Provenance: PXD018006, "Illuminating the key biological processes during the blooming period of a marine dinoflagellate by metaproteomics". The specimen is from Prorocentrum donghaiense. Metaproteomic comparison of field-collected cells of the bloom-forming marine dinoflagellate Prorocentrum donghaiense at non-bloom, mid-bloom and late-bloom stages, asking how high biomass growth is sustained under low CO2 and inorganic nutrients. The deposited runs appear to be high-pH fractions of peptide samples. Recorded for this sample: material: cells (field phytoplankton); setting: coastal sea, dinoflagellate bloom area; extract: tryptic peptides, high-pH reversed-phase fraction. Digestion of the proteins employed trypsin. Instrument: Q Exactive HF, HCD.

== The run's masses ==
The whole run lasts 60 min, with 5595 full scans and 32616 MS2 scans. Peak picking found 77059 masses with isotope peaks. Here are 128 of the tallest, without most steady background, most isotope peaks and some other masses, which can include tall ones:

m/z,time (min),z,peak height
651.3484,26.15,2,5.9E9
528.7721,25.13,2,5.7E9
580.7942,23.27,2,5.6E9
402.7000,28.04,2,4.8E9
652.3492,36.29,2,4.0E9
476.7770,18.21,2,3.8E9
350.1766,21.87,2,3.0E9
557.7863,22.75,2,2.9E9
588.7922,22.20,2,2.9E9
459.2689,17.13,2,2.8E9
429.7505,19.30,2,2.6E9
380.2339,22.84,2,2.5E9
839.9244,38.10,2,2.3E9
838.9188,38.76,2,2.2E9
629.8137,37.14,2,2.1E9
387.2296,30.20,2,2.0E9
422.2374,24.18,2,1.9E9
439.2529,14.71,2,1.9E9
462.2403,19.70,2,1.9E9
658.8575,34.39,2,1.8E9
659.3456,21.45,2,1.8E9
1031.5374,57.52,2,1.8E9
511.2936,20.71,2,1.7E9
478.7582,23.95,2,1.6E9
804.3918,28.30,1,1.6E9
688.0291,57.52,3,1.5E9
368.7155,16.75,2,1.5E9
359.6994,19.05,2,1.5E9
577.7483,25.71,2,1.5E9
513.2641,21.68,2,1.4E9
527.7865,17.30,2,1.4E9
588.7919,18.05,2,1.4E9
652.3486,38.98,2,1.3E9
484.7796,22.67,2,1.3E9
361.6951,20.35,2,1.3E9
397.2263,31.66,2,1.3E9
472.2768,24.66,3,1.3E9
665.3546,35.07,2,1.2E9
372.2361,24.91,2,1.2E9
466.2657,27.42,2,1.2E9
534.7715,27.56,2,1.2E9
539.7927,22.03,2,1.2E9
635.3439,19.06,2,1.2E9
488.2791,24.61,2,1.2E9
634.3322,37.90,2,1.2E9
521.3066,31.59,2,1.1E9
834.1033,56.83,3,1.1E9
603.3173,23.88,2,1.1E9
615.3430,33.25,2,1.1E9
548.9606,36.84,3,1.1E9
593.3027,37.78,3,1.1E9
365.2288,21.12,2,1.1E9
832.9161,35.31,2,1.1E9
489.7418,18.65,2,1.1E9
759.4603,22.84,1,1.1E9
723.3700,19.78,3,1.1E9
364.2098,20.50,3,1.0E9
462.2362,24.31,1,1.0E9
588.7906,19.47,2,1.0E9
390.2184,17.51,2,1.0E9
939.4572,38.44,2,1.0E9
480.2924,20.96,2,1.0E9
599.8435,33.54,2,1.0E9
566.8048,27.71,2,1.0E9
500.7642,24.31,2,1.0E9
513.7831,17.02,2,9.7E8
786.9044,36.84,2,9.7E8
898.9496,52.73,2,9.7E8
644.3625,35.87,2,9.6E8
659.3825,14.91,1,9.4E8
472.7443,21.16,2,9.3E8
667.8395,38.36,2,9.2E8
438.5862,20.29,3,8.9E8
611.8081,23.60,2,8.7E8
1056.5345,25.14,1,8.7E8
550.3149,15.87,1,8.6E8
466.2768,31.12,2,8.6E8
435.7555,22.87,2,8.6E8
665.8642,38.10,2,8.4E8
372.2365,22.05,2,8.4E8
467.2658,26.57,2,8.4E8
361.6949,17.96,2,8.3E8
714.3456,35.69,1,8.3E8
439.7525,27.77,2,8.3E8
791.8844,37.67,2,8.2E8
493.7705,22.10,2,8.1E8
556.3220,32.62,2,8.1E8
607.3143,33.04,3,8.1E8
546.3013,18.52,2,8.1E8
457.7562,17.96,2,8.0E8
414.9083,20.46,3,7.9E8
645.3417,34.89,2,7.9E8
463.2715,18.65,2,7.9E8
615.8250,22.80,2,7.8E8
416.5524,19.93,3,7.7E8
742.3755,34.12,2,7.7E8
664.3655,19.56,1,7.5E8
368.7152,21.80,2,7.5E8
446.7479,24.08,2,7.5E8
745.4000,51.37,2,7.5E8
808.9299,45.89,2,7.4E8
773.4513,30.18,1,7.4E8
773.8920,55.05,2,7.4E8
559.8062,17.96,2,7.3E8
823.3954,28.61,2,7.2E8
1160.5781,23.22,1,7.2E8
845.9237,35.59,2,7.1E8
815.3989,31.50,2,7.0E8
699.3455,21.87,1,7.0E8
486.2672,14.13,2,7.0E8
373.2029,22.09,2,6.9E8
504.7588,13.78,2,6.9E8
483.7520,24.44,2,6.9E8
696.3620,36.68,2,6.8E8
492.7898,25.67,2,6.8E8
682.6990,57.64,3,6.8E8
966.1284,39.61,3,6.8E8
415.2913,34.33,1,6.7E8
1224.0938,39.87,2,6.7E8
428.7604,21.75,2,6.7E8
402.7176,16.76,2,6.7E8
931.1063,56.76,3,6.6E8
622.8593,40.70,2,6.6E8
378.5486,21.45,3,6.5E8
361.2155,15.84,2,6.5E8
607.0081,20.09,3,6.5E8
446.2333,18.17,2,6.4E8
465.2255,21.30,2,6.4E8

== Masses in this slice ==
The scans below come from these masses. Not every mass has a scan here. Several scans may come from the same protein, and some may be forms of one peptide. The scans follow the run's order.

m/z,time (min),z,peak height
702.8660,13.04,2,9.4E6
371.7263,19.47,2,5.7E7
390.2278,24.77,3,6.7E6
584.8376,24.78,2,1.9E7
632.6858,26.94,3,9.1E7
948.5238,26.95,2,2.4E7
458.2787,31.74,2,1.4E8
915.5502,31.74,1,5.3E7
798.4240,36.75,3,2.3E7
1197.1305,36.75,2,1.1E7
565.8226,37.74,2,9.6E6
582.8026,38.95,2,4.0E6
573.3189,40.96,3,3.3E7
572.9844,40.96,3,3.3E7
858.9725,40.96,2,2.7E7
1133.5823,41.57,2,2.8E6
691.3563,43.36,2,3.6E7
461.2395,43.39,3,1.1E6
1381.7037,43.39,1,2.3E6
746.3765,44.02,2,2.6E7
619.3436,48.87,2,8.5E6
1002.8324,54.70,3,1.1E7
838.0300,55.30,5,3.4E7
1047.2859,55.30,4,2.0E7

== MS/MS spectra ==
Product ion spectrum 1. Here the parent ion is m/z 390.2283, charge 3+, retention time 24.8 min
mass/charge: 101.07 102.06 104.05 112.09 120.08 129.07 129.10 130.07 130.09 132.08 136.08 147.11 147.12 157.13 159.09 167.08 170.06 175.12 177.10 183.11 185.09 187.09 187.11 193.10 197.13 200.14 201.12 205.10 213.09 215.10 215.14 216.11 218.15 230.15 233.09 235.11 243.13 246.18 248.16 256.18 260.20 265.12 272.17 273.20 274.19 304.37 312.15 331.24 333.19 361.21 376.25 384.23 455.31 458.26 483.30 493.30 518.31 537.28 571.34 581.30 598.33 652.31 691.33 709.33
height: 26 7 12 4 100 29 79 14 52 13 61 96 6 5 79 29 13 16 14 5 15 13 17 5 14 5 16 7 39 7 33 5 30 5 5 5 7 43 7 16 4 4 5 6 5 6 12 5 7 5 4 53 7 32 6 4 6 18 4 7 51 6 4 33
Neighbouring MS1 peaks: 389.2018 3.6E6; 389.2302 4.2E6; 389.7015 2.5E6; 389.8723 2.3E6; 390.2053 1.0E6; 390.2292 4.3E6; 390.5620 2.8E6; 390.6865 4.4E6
Sequences that fit: {"RVQVDLPDVK": 0.99}
Assigned peaks:
immonium Q	101.07
immonium R-NH3	112.09
b2-NH3++	120.08
y1-H2O+	129.10
y1-NH3+	130.09
y1+	147.11
y2+	246.18
b2+	256.18
internal PDV	312.15
y3+	361.21
b3+	384.23
a4+	455.31
y4+	458.26
b4+	483.30
y5+	571.34
b5-NH3+	581.30
b5+	598.33

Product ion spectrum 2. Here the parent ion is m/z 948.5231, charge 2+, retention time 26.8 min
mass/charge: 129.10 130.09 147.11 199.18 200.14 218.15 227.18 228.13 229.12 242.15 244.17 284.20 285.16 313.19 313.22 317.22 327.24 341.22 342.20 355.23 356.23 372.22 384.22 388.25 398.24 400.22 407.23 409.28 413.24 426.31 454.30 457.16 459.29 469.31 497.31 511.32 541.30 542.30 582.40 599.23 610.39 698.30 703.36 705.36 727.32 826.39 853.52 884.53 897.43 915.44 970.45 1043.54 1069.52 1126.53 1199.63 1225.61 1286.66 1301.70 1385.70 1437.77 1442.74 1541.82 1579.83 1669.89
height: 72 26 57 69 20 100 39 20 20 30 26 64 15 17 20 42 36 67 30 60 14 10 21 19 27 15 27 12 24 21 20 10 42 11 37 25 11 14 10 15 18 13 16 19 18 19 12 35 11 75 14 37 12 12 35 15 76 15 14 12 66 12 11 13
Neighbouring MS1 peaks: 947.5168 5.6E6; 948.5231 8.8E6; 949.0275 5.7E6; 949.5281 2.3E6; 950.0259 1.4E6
Sequences that fit: {"IIGAVGVSGVKPDEDAAVAK": 0.99}
Assigned peaks:
y1-H2O+	129.10
y1-NH3+	130.09
y1+	147.11
a2+	199.18
y2-H2O+	200.14
y2+	218.15
b2+	227.18
internal GAV	228.13
internal IGA	242.15
b3+	284.20
internal GAVG	285.16
internal AAVA	313.19
y3+	317.22
a4+	327.24
internal IGAV	341.22
b4+	355.23
internal SGVK	372.22
y4+	388.25
a5+	426.31
b5+	454.30
internal PDED	457.16
y5+	459.29
b6+	511.32
a7+	582.40
internal PDEDAA	599.23
b7+	610.39
y7+	703.36
b10+	853.52
y9-H2O+	897.43
y9+	915.44
y10+	1043.54
y12+	1199.63
y13+	1286.66
b15+	1437.77
y15+	1442.74
y16+	1541.82
b17+	1579.83

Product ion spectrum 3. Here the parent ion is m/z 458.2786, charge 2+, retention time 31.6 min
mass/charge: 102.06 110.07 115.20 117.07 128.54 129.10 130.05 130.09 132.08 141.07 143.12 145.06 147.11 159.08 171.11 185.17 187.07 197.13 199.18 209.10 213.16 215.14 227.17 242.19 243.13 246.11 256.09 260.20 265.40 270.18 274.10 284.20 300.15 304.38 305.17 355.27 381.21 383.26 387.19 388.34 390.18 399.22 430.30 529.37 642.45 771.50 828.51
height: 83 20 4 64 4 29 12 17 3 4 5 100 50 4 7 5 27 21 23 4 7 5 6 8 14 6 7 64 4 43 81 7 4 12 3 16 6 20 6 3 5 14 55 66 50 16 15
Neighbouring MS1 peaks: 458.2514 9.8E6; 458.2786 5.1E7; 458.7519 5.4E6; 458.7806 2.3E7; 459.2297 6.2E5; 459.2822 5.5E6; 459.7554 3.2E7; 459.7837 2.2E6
Sequences that fit: {"SGEIVGILK": 0.98}
Assigned peaks:
immonium E	102.06
a2+	117.07
y1-H2O+	129.10
y1-NH3+	130.09
internal GI-CO	143.12
b2+	145.06
y1+	147.11
internal GE-CO	159.08
internal GI	171.11
internal IV-CO	185.17
internal GE	187.07
internal IL-CO	199.18
internal IV	213.16
internal EI-CO	215.14
internal IL	227.17
y2-H2O+	242.19
internal EI	243.13
a3+	246.11
b3-H2O+	256.09
y2+	260.20
internal IVG	270.18
b3+	274.10
internal GIL	284.20
y3-H2O+	355.27
internal IVGI	383.26
b4+	387.19
y4+	430.30
y5+	529.37
y6+	642.45
y7+	771.50
y8+	828.51

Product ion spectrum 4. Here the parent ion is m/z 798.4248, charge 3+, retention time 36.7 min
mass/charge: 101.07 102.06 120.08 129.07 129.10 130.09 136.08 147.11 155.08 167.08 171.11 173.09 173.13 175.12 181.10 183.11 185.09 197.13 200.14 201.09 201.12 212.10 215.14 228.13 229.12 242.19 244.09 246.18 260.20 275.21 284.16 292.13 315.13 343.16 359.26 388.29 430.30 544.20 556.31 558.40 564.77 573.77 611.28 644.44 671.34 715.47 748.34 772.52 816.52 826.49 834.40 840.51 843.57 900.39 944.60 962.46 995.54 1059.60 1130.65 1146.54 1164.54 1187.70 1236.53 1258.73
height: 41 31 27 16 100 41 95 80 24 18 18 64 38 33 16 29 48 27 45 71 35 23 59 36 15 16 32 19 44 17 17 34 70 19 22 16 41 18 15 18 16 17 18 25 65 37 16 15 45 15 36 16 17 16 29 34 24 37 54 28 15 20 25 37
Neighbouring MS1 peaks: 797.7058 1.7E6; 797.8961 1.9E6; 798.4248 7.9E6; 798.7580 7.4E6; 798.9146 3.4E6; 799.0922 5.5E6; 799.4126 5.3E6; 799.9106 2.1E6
Sequences that fit: {"KAENLDYQTTVADQTATIAVLK": 0.99}
Assigned peaks:
immonium Q	101.07
immonium E	102.06
y1-H2O+	129.10
y1-NH3+	130.09
immonium Y	136.08
y1+	147.11
b2-NH3+	183.11
b2+	200.14
y2-H2O+	242.19
y2+	260.20
internal AEN	315.13
internal NLD	343.16
y3+	359.26
y4+	430.30
b5+	556.31
b10-H2O++	573.77
y6+	644.44
b6+	671.34
y7+	715.47
y8+	816.52
b7+	834.40
b8+	962.46
y10+	1059.60
y11+	1130.65
b10-H2O+	1146.54
b10+	1164.54

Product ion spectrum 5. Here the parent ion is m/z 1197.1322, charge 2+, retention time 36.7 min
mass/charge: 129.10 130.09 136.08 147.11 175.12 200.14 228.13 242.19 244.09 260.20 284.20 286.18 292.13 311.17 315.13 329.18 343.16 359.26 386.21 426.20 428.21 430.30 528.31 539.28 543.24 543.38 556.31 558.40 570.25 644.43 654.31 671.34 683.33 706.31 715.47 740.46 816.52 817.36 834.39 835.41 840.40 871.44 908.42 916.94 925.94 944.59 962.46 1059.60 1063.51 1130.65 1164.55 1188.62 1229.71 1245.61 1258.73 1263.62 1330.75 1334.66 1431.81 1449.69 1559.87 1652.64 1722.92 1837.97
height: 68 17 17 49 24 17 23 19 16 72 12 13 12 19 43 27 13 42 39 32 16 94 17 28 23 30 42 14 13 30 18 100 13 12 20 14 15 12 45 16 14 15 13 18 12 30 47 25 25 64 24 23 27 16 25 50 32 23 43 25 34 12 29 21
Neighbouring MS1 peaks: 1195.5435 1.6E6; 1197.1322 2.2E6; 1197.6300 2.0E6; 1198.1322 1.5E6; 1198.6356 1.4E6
Same neutral mass as scan 4, at another charge and at about the same time. Shared peaks include that scan's y2+, y3+, y4+, y6+, y7+, y8+, y10+ and y11+.
Sequences that fit: {"KAENLDYQTTVADQTATIAVLK": 0.99}
Assigned peaks:
y1-H2O+	129.10
y1-NH3+	130.09
immonium Y	136.08
y1+	147.11
b2+	200.14
internal NL	228.13
y2-H2O+	242.19
internal EN	244.09
y2+	260.20
internal IAV	284.20
internal ATI	286.18
internal YQ	292.13
b3-H2O+	311.17
internal AEN	315.13
b3+	329.18
internal NLD	343.16
y3+	359.26
b4-NH3+	426.20
internal AENL	428.21
y4+	430.30
a5+	528.31
b5-NH3+	539.28
y5+	543.38
b5+	556.31
y6+	644.43
b6-NH3+	654.31
b6+	671.34
y7+	715.47
y8+	816.52
b7-NH3+	817.36
b7+	834.39
b17-H2O++	916.94
b17++	925.94
b8+	962.46
y10+	1059.60
b9+	1063.51
y11+	1130.65
b10+	1164.55
parent-NH3++	1188.62
y12+	1229.71
b11-H2O+	1245.61
b11+	1263.62
y13+	1330.75
b12+	1334.66
y14+	1431.81
b13+	1449.69
y15+	1559.87
y16+	1722.92
y17+	1837.97

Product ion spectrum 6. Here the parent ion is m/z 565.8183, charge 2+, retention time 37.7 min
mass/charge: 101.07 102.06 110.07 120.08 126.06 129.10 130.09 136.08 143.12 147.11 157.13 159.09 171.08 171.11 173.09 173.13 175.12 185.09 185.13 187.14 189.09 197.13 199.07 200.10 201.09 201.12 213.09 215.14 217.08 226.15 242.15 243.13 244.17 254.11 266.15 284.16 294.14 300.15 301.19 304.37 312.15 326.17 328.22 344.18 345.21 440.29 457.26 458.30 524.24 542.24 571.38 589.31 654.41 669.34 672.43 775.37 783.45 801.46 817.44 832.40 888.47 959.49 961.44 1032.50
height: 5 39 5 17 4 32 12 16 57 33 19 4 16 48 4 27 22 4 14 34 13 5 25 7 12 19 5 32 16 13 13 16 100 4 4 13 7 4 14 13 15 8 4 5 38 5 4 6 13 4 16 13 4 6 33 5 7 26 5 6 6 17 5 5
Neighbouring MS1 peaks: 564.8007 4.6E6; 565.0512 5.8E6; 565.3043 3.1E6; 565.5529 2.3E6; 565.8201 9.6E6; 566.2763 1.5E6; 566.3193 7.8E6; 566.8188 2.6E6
Sequences that fit: {"ESIETLLTPK": 0.99}
Assigned peaks:
a1+	102.06
y1-H2O+	129.10
y1-NH3+	130.09
y1+	147.11
a2+	189.09
b2-H2O+	199.07
b2+	217.08
y2-H2O+	226.15
y2+	244.17
b3-H2O+	312.15
internal IET-H2O	326.17
internal TLL	328.22
internal IET	344.18
y3+	345.21
y4-H2O+	440.29
internal IETL	457.26
y4+	458.30
b5-H2O+	542.24
y5+	571.38
y6-H2O+	654.41
y6+	672.43
y7-H2O+	783.45
y7+	801.46

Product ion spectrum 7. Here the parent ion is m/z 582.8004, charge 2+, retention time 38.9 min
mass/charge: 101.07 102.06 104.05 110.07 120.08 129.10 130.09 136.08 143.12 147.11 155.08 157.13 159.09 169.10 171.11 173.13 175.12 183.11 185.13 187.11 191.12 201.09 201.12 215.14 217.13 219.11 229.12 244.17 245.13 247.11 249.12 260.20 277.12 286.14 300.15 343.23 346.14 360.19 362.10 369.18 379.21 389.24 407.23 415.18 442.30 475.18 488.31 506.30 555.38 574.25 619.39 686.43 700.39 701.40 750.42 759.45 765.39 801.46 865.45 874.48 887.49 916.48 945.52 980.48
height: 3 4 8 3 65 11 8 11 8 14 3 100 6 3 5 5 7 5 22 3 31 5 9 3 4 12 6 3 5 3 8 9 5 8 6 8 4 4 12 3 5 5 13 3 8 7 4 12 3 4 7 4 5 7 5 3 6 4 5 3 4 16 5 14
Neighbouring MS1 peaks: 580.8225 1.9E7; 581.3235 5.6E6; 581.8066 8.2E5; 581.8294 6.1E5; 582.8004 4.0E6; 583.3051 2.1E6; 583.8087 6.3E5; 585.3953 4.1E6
Sequences that fit: {"AIDDMIVM[+15.9949]LK": 0.90}
Assigned peaks:
immonium M	104.05
y1-H2O+	129.10
y1-NH3+	130.09
y1+	147.11
a2+	157.13
b2+	185.13
y2+	260.20
b3+	300.15
y3-CH4SO+	343.23
internal IVM[+15.9949]	360.19
internal DDM	362.10
y3+	407.23
b4+	415.18
y4-CH4SO+	442.30
internal IDDM	475.18
y4+	506.30
y5-CH4SO+	555.38
y5+	619.39
y6+	750.42
y7-CH4SO+	801.46
y7+	865.45
y8-CH4SO+	916.48
y8+	980.48

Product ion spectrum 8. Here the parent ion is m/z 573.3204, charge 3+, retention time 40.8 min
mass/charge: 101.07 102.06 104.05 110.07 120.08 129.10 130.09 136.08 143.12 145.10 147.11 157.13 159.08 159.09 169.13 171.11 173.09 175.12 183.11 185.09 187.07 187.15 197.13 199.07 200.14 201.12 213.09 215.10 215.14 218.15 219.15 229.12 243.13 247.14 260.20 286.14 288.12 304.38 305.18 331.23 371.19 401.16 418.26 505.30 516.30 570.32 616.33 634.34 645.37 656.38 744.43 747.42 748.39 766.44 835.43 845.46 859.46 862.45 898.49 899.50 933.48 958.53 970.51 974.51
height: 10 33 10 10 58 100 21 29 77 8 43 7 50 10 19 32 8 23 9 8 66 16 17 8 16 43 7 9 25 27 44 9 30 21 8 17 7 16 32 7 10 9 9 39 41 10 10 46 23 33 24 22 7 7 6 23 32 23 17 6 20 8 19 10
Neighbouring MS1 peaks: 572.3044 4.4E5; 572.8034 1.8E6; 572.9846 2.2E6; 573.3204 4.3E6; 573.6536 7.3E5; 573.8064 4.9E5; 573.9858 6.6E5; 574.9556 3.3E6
Sequences that fit: {"AKIEQLTADIESLSAK selected as M+1": 0.99}
Assigned peaks:
immonium Q	101.07
immonium E	102.06
y1-H2O+	129.10
y1-NH3+	130.09
y1+	147.11
b2-NH3+	183.11
b2+	200.14
y2-NH3+	201.12
y2+	218.15
internal TAD	288.12
y3+	305.18
internal IEQ	371.19
y4+	418.26
y5+	505.30
b5+	570.32
y6-H2O+	616.33
y6+	634.34
y7+	747.42
b7-H2O+	766.44
y8+	862.45
y9+	933.48
b9+	970.51

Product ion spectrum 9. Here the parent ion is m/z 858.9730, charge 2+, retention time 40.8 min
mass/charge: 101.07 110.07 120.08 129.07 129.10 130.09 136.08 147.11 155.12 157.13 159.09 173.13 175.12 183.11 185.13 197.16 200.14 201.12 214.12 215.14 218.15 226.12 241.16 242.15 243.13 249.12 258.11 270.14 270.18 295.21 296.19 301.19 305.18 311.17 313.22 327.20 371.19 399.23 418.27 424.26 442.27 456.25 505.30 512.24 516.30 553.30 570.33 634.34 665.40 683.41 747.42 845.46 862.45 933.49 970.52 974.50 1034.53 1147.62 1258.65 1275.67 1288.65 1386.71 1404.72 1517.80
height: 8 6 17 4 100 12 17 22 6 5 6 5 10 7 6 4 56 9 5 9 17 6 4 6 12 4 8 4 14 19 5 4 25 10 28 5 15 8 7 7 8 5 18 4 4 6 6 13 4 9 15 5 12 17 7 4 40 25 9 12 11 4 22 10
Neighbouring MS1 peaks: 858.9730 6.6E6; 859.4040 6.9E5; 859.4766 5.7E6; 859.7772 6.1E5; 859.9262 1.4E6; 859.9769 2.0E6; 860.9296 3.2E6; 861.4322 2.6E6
Sequences that fit: {"AKIEQLTADIESLSAK": 0.99}
Assigned peaks:
immonium Q	101.07
y1-H2O+	129.10
y1-NH3+	130.09
y1+	147.11
b2-NH3+	183.11
b2+	200.14
y2-NH3+	201.12
internal LT	215.14
y2+	218.15
internal QL	242.15
internal IE	243.13
internal EQ	258.11
b3-H2O+	295.21
b3-NH3+	296.19
y3+	305.18
b3+	313.22
internal IEQ	371.19
y4+	418.27
b4-H2O+	424.26
b4+	442.27
y5+	505.30
b5-NH3+	553.30
b5+	570.33
y6+	634.34
b6-H2O+	665.40
b6+	683.41
y7+	747.42
y8+	862.45
y9+	933.49
b9+	970.52
y10+	1034.53
y11+	1147.62
y12-NH3+	1258.65
y12+	1275.67
y13-H2O+	1386.71
y13+	1404.72
y14+	1517.80

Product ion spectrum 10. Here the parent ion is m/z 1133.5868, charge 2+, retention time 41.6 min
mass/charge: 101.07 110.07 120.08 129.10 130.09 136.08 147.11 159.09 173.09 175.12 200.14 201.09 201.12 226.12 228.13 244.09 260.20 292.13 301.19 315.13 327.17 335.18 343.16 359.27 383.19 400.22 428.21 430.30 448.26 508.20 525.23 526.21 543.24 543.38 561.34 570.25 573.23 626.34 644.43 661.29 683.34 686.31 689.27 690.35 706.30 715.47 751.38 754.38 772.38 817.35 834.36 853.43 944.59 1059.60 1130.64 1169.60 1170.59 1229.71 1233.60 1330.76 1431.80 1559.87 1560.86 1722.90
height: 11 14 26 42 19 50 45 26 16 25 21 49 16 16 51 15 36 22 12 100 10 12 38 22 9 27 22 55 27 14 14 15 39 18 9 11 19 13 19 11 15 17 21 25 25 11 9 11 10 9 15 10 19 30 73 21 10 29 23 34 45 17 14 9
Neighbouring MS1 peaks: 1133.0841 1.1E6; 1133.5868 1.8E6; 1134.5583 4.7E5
Sequences that fit: {"AENLDYQTTVADQTATIAVLK selected as M+1": 0.99}
Assigned peaks:
immonium Q	101.07
y1-H2O+	129.10
y1-NH3+	130.09
immonium Y	136.08
y1+	147.11
a2+	173.09
internal NL-CO	200.14
b2+	201.09
internal NL	228.13
internal EN	244.09
y2+	260.20
internal YQ	292.13
b3+	315.13
internal NLD	343.16
y3+	359.27
a4+	400.22
b4+	428.21
y4+	430.30
b5-H2O+	525.23
b5-NH3+	526.21
b5+	543.24
y5+	543.38
y6+	644.43
b6-NH3+	689.27
b6+	706.30
y7+	715.47
b7+	834.36
y9+	944.59
y10+	1059.60
y11+	1130.64
y12+	1229.71
y13+	1330.76
y14+	1431.80
y15+	1559.87

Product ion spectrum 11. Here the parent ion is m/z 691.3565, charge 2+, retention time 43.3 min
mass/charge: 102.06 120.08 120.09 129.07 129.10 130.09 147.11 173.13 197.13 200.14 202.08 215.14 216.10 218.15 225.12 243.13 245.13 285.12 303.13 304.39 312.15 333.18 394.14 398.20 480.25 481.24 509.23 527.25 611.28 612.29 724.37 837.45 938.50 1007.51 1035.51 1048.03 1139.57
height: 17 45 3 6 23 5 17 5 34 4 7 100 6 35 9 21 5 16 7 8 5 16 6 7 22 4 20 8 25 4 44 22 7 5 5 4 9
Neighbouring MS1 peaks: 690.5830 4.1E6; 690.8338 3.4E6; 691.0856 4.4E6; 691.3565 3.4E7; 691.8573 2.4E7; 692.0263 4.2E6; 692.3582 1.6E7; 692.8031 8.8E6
Sequences that fit: {"ELSNTILMFDAK": 0.99}
Assigned peaks:
a1+	102.06
immonium F	120.08
y1-H2O+	129.10
y1-NH3+	130.09
y1+	147.11
y2-H2O+	200.14
internal SN	202.08
a2+	215.14
internal NT	216.10
y2+	218.15
b2-H2O+	225.12
b2+	243.13
internal LM	245.13
internal SNT-H2O	285.12
internal SNT	303.13
b3-H2O+	312.15
y3+	333.18
internal MFD	394.14
y4+	480.25
b5-H2O+	527.25
y5+	611.28
y6+	724.37
y7+	837.45
y8+	938.50
y9-NH3+	1035.51
y10+	1139.57

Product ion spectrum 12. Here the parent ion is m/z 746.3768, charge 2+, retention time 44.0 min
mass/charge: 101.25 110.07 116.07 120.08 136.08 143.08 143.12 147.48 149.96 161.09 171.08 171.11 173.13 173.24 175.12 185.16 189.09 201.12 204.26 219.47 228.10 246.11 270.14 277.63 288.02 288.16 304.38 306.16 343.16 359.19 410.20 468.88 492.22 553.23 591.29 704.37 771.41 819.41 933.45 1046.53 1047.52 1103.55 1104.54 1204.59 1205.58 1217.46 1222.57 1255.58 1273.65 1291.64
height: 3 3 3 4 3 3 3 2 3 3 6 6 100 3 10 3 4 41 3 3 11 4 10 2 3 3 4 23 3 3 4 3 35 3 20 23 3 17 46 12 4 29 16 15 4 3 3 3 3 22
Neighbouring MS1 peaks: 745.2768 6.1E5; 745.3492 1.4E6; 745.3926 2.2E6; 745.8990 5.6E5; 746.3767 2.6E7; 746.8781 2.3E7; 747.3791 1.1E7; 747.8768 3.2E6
Sequences that fit: {"SLSTGLNDLVGEMR": 0.99}
Assigned peaks:
internal GL-CO	143.12
internal ST-CO	161.09
internal ST-H2O	171.08
internal GL	171.11
a2+	173.13
y1+	175.12
internal ST	189.09
b2+	201.12
internal STG-H2O	228.10
internal STG	246.11
b3-H2O+	270.14
b3+	288.16
y2+	306.16
internal LSTG	359.19
y7++	410.20
y4+	492.22
y5+	591.29
y6+	704.37
y7+	819.41
y8+	933.45
y9+	1046.53
y10+	1103.55
y11+	1204.59
y12+	1291.64

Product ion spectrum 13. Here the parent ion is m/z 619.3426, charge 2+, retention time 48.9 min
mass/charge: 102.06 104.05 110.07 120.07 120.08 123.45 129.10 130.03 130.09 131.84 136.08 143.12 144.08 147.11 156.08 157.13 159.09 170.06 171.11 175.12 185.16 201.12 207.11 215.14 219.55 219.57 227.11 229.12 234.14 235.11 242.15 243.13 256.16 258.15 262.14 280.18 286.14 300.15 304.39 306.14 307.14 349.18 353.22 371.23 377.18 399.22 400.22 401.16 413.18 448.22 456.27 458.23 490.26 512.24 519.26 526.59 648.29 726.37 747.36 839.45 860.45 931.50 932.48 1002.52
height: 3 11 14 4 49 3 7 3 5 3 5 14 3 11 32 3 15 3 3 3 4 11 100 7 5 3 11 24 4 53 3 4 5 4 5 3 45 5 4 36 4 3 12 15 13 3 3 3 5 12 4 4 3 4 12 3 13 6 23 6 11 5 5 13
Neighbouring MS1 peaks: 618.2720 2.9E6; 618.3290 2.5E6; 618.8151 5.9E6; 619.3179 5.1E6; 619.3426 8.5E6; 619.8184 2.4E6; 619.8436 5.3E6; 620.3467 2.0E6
Sequences that fit: {"LDGILTLVDAAH": 0.99}
Assigned peaks:
immonium H	110.07
y1+	156.08
a2+	201.12
y2+	227.11
b2+	229.12
a3+	258.15
b3+	286.14
a4+	371.23
b4+	399.22
y4+	413.18
y5+	512.24
y7+	726.37
y8+	839.45

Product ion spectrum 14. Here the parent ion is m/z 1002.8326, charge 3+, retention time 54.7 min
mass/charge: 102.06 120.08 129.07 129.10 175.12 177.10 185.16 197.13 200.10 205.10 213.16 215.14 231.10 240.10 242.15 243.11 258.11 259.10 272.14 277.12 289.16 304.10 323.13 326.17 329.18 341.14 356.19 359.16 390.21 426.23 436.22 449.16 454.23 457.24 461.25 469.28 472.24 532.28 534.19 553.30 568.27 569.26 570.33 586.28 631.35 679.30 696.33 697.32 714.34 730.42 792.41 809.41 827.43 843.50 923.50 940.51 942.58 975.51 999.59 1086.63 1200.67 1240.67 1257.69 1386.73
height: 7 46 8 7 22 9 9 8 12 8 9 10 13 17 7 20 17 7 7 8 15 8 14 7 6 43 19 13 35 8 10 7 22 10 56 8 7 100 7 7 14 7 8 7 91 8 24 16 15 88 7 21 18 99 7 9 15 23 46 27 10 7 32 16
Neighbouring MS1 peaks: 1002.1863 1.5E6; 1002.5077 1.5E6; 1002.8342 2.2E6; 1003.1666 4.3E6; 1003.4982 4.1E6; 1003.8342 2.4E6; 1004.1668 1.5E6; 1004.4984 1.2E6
Sequences that fit: {"EQTLNQILTEMDGFEGNSGVIVVAATNR": 0.99}
Assigned peaks:
a1+	102.06
immonium F	120.08
y1+	175.12
internal GF-CO	177.10
internal VI-CO	185.16
internal TL-H2O	197.13
internal GF	205.10
internal VI	213.16
internal TL	215.14
internal TE	231.10
b2-H2O+	240.10
internal QI	242.15
internal NQ	243.11
b2+	258.11
internal GNS	259.10
y2-NH3+	272.14
internal FE	277.12
y2+	289.16
internal MDG	304.10
internal TLN	329.18
b3-H2O+	341.14
internal LNQ	356.19
b3+	359.16
y3+	390.21
internal DGFE	449.16
b4-H2O+	454.23
internal QTLN	457.24
y4+	461.25
internal LNQI	469.28
b4+	472.24
y5+	532.28
b5-H2O+	568.27
b5-NH3+	569.26
b5+	586.28
y6+	631.35
b6-H2O+	696.33
b6-NH3+	697.32
b6+	714.34
y7+	730.42
b7-H2O+	809.41
b7+	827.43
y8+	843.50
b8+	940.51
y9+	942.58
y10+	999.59
y11+	1086.63
y12+	1200.67
y13-NH3+	1240.67
y13+	1257.69
y14+	1386.73

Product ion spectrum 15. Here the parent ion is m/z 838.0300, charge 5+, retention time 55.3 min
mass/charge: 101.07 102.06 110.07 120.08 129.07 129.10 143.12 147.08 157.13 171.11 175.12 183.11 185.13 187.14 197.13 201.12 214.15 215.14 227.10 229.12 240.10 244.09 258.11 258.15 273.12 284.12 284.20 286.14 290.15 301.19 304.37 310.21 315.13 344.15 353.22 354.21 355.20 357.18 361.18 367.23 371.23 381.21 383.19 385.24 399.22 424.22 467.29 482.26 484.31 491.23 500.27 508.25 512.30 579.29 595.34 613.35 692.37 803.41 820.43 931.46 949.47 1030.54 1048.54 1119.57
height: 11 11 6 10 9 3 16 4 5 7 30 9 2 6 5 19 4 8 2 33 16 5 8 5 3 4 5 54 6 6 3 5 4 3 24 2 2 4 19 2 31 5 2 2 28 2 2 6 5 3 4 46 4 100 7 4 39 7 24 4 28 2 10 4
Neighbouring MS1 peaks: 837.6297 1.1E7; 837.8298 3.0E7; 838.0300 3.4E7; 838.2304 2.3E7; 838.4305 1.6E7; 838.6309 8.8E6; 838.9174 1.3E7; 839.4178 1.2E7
Sequences that fit: {"LDGILTLVDAAHIIQHLDDEKPEGVENEAVEQIAFADR selected as M+2": 0.85, "other": 0.15}
Assigned peaks:
immonium Q	101.07
immonium E	102.06
immonium H	110.07
immonium F	120.08
internal GI-CO	143.12
internal IA-CO	157.13
internal GI	171.11
y1+	175.12
internal IA	185.13
internal LT-CO	187.14
internal LT-H2O	197.13
a2+	201.12
internal LT	215.14
internal PE	227.10
b2+	229.12
internal EQ-H2O	240.10
internal EN	244.09
internal EQ	258.11
a3+	258.15
y2-NH3+	273.12
internal PEG	284.12
internal GIL	284.20
b3+	286.14
y2+	290.15
internal NEA	315.13
y3-NH3+	344.15
internal EKP	355.20
internal VEQ	357.18
y3+	361.18
a4+	371.23
b4-H2O+	381.21
internal PEGV	383.19
internal GILT	385.24
b4+	399.22
a5+	484.31
y4-NH3+	491.23
y4+	508.25
b5+	512.30
y5+	579.29
b6-H2O+	595.34
b6+	613.35
y6+	692.37
y7-NH3+	803.41
y7+	820.43
y8-H2O+	931.46
y8+	949.47
y9+	1048.54
y10+	1119.57

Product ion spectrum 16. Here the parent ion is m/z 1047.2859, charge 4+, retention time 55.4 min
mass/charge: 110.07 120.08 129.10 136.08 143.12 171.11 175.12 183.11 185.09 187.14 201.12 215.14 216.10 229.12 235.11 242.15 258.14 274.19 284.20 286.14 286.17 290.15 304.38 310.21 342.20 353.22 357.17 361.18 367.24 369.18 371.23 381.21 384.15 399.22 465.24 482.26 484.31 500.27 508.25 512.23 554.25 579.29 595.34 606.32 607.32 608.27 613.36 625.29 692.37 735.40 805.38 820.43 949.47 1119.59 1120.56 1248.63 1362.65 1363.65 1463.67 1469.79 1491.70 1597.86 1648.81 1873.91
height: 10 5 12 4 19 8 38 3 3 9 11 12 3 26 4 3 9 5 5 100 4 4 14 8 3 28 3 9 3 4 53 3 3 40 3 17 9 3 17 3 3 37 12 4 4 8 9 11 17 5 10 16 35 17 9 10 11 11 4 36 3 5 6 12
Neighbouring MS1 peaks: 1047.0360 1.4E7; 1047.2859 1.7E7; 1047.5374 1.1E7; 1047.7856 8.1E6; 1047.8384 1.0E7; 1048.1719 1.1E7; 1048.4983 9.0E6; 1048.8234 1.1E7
Sequences that fit: {"LDGILTLVDAAHIIQHLDDEKPEGVENEAVEQIAFADR selected as M+2": 0.85, "other": 0.15}
Assigned peaks:
immonium H	110.07
immonium F	120.08
internal GI-CO	143.12
internal GI	171.11
y1+	175.12
internal LT-CO	187.14
a2+	201.12
internal LT	215.14
b2+	229.12
internal IQ	242.15
a3+	258.14
internal GIL	284.20
b3+	286.14
y2+	290.15
internal VEQ	357.17
y3+	361.18
a4+	371.23
b4-H2O+	381.21
b4+	399.22
y4+	508.25
internal PEGVE	512.23
y5+	579.29
b6-H2O+	595.34
b6+	613.36
y6+	692.37
y7+	820.43
y8+	949.47
y10+	1119.59
y11+	1248.63
y12+	1362.65
y12+ M+1	1363.65
y13+	1491.70
y17+	1873.91

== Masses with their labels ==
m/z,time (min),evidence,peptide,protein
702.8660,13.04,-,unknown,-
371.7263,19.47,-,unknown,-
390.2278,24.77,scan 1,RVQVDLPDVK,AAA+ ATPase domain-containing protein (A0ABN9T4C9)
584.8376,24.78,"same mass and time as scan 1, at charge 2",RVQVDLPDVK,AAA+ ATPase domain-containing protein (A0ABN9T4C9)
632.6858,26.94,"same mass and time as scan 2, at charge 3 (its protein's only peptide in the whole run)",IIGAVGVSGVKPDEDAAVAK,Heme-binding protein (A0ABN9YE55) (rests on one peptide)
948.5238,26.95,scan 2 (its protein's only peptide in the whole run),IIGAVGVSGVKPDEDAAVAK,Heme-binding protein (A0ABN9YE55) (rests on one peptide)
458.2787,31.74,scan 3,SGEIVGILK,Uncharacterized protein (A0ABN9T7N3)
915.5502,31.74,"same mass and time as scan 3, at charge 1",SGEIVGILK,Uncharacterized protein (A0ABN9T7N3)
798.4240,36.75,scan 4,KAENLDYQTTVADQTATIAVLK,Uncharacterized protein (A0ABN9T7N3)
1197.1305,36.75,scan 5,KAENLDYQTTVADQTATIAVLK,Uncharacterized protein (A0ABN9T7N3)
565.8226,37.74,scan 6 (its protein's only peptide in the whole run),ESIETLLTPK,SRP54-type proteins GTP-binding domain-containing protein (A0ABN9T1A4) (rests on one peptide)
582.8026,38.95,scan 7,AIDDMIVM[+15.9949]LK,Uncharacterized protein (A0ABN9T7N3)
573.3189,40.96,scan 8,AKIEQLTADIESLSAK selected as M+1,Uncharacterized protein (A0ABN9T7N3)
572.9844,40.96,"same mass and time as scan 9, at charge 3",AKIEQLTADIESLSAK,Uncharacterized protein (A0ABN9T7N3)
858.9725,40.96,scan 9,AKIEQLTADIESLSAK,Uncharacterized protein (A0ABN9T7N3)
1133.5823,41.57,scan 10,AENLDYQTTVADQTATIAVLK selected as M+1,Uncharacterized protein (A0ABN9T7N3)
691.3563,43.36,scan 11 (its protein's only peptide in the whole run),ELSNTILMFDAK,Aconitase B HEAT-like domain-containing protein (A0ABN9PTS4) (rests on one peptide)
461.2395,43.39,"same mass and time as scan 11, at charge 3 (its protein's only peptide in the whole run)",ELSNTILMFDAK,Aconitase B HEAT-like domain-containing protein (A0ABN9PTS4) (rests on one peptide)
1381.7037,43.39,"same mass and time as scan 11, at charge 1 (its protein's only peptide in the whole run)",ELSNTILMFDAK,Aconitase B HEAT-like domain-containing protein (A0ABN9PTS4) (rests on one peptide)
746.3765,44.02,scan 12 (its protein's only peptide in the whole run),SLSTGLNDLVGEMR,Protein S-acyltransferase (A0ABN9Q0S3) (rests on one peptide)
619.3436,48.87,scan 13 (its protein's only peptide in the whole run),LDGILTLVDAAH,CCHC-type domain-containing protein (A0ABN9TGF5) (rests on one peptide)
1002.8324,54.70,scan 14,EQTLNQILTEMDGFEGNSGVIVVAATNR,AAA+ ATPase domain-containing protein (A0ABN9T4C9)
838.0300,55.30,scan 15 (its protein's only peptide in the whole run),LDGILTLVDAAHIIQHLDDEKPEGVENEAVEQIAFADR selected as M+2,CCHC-type domain-containing protein (A0ABN9TGF5) (rests on one peptide)
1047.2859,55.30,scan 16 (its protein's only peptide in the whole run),LDGILTLVDAAHIIQHLDDEKPEGVENEAVEQIAFADR selected as M+2,CCHC-type domain-containing protein (A0ABN9TGF5) (rests on one peptide)

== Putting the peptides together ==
- Scans 1 and 14: 2 peptides of AAA+ ATPase domain-containing protein (PCOR1329_LOCUS35452, A0ABN9T4C9, Prorocentrum cordatum). These scans cover residues 309-336 and 353-362 of its 632 residues.
- Scans 3, 4, 5, 7, 8, 9 and 10: 5 peptides of Uncharacterized protein (PCOR1329_LOCUS36210, A0ABN9T7N3, Prorocentrum cordatum). These scans cover residues 96-111, 284-292, 476-485 and 559-580 of its 750 residues.
- Scans 13, 15 and 16: 2 peptides of CCHC-type domain-containing protein (PCOR1329_LOCUS38709, A0ABN9TGF5, Prorocentrum cordatum). These scans cover residues 1421-1458 of its 1798 residues.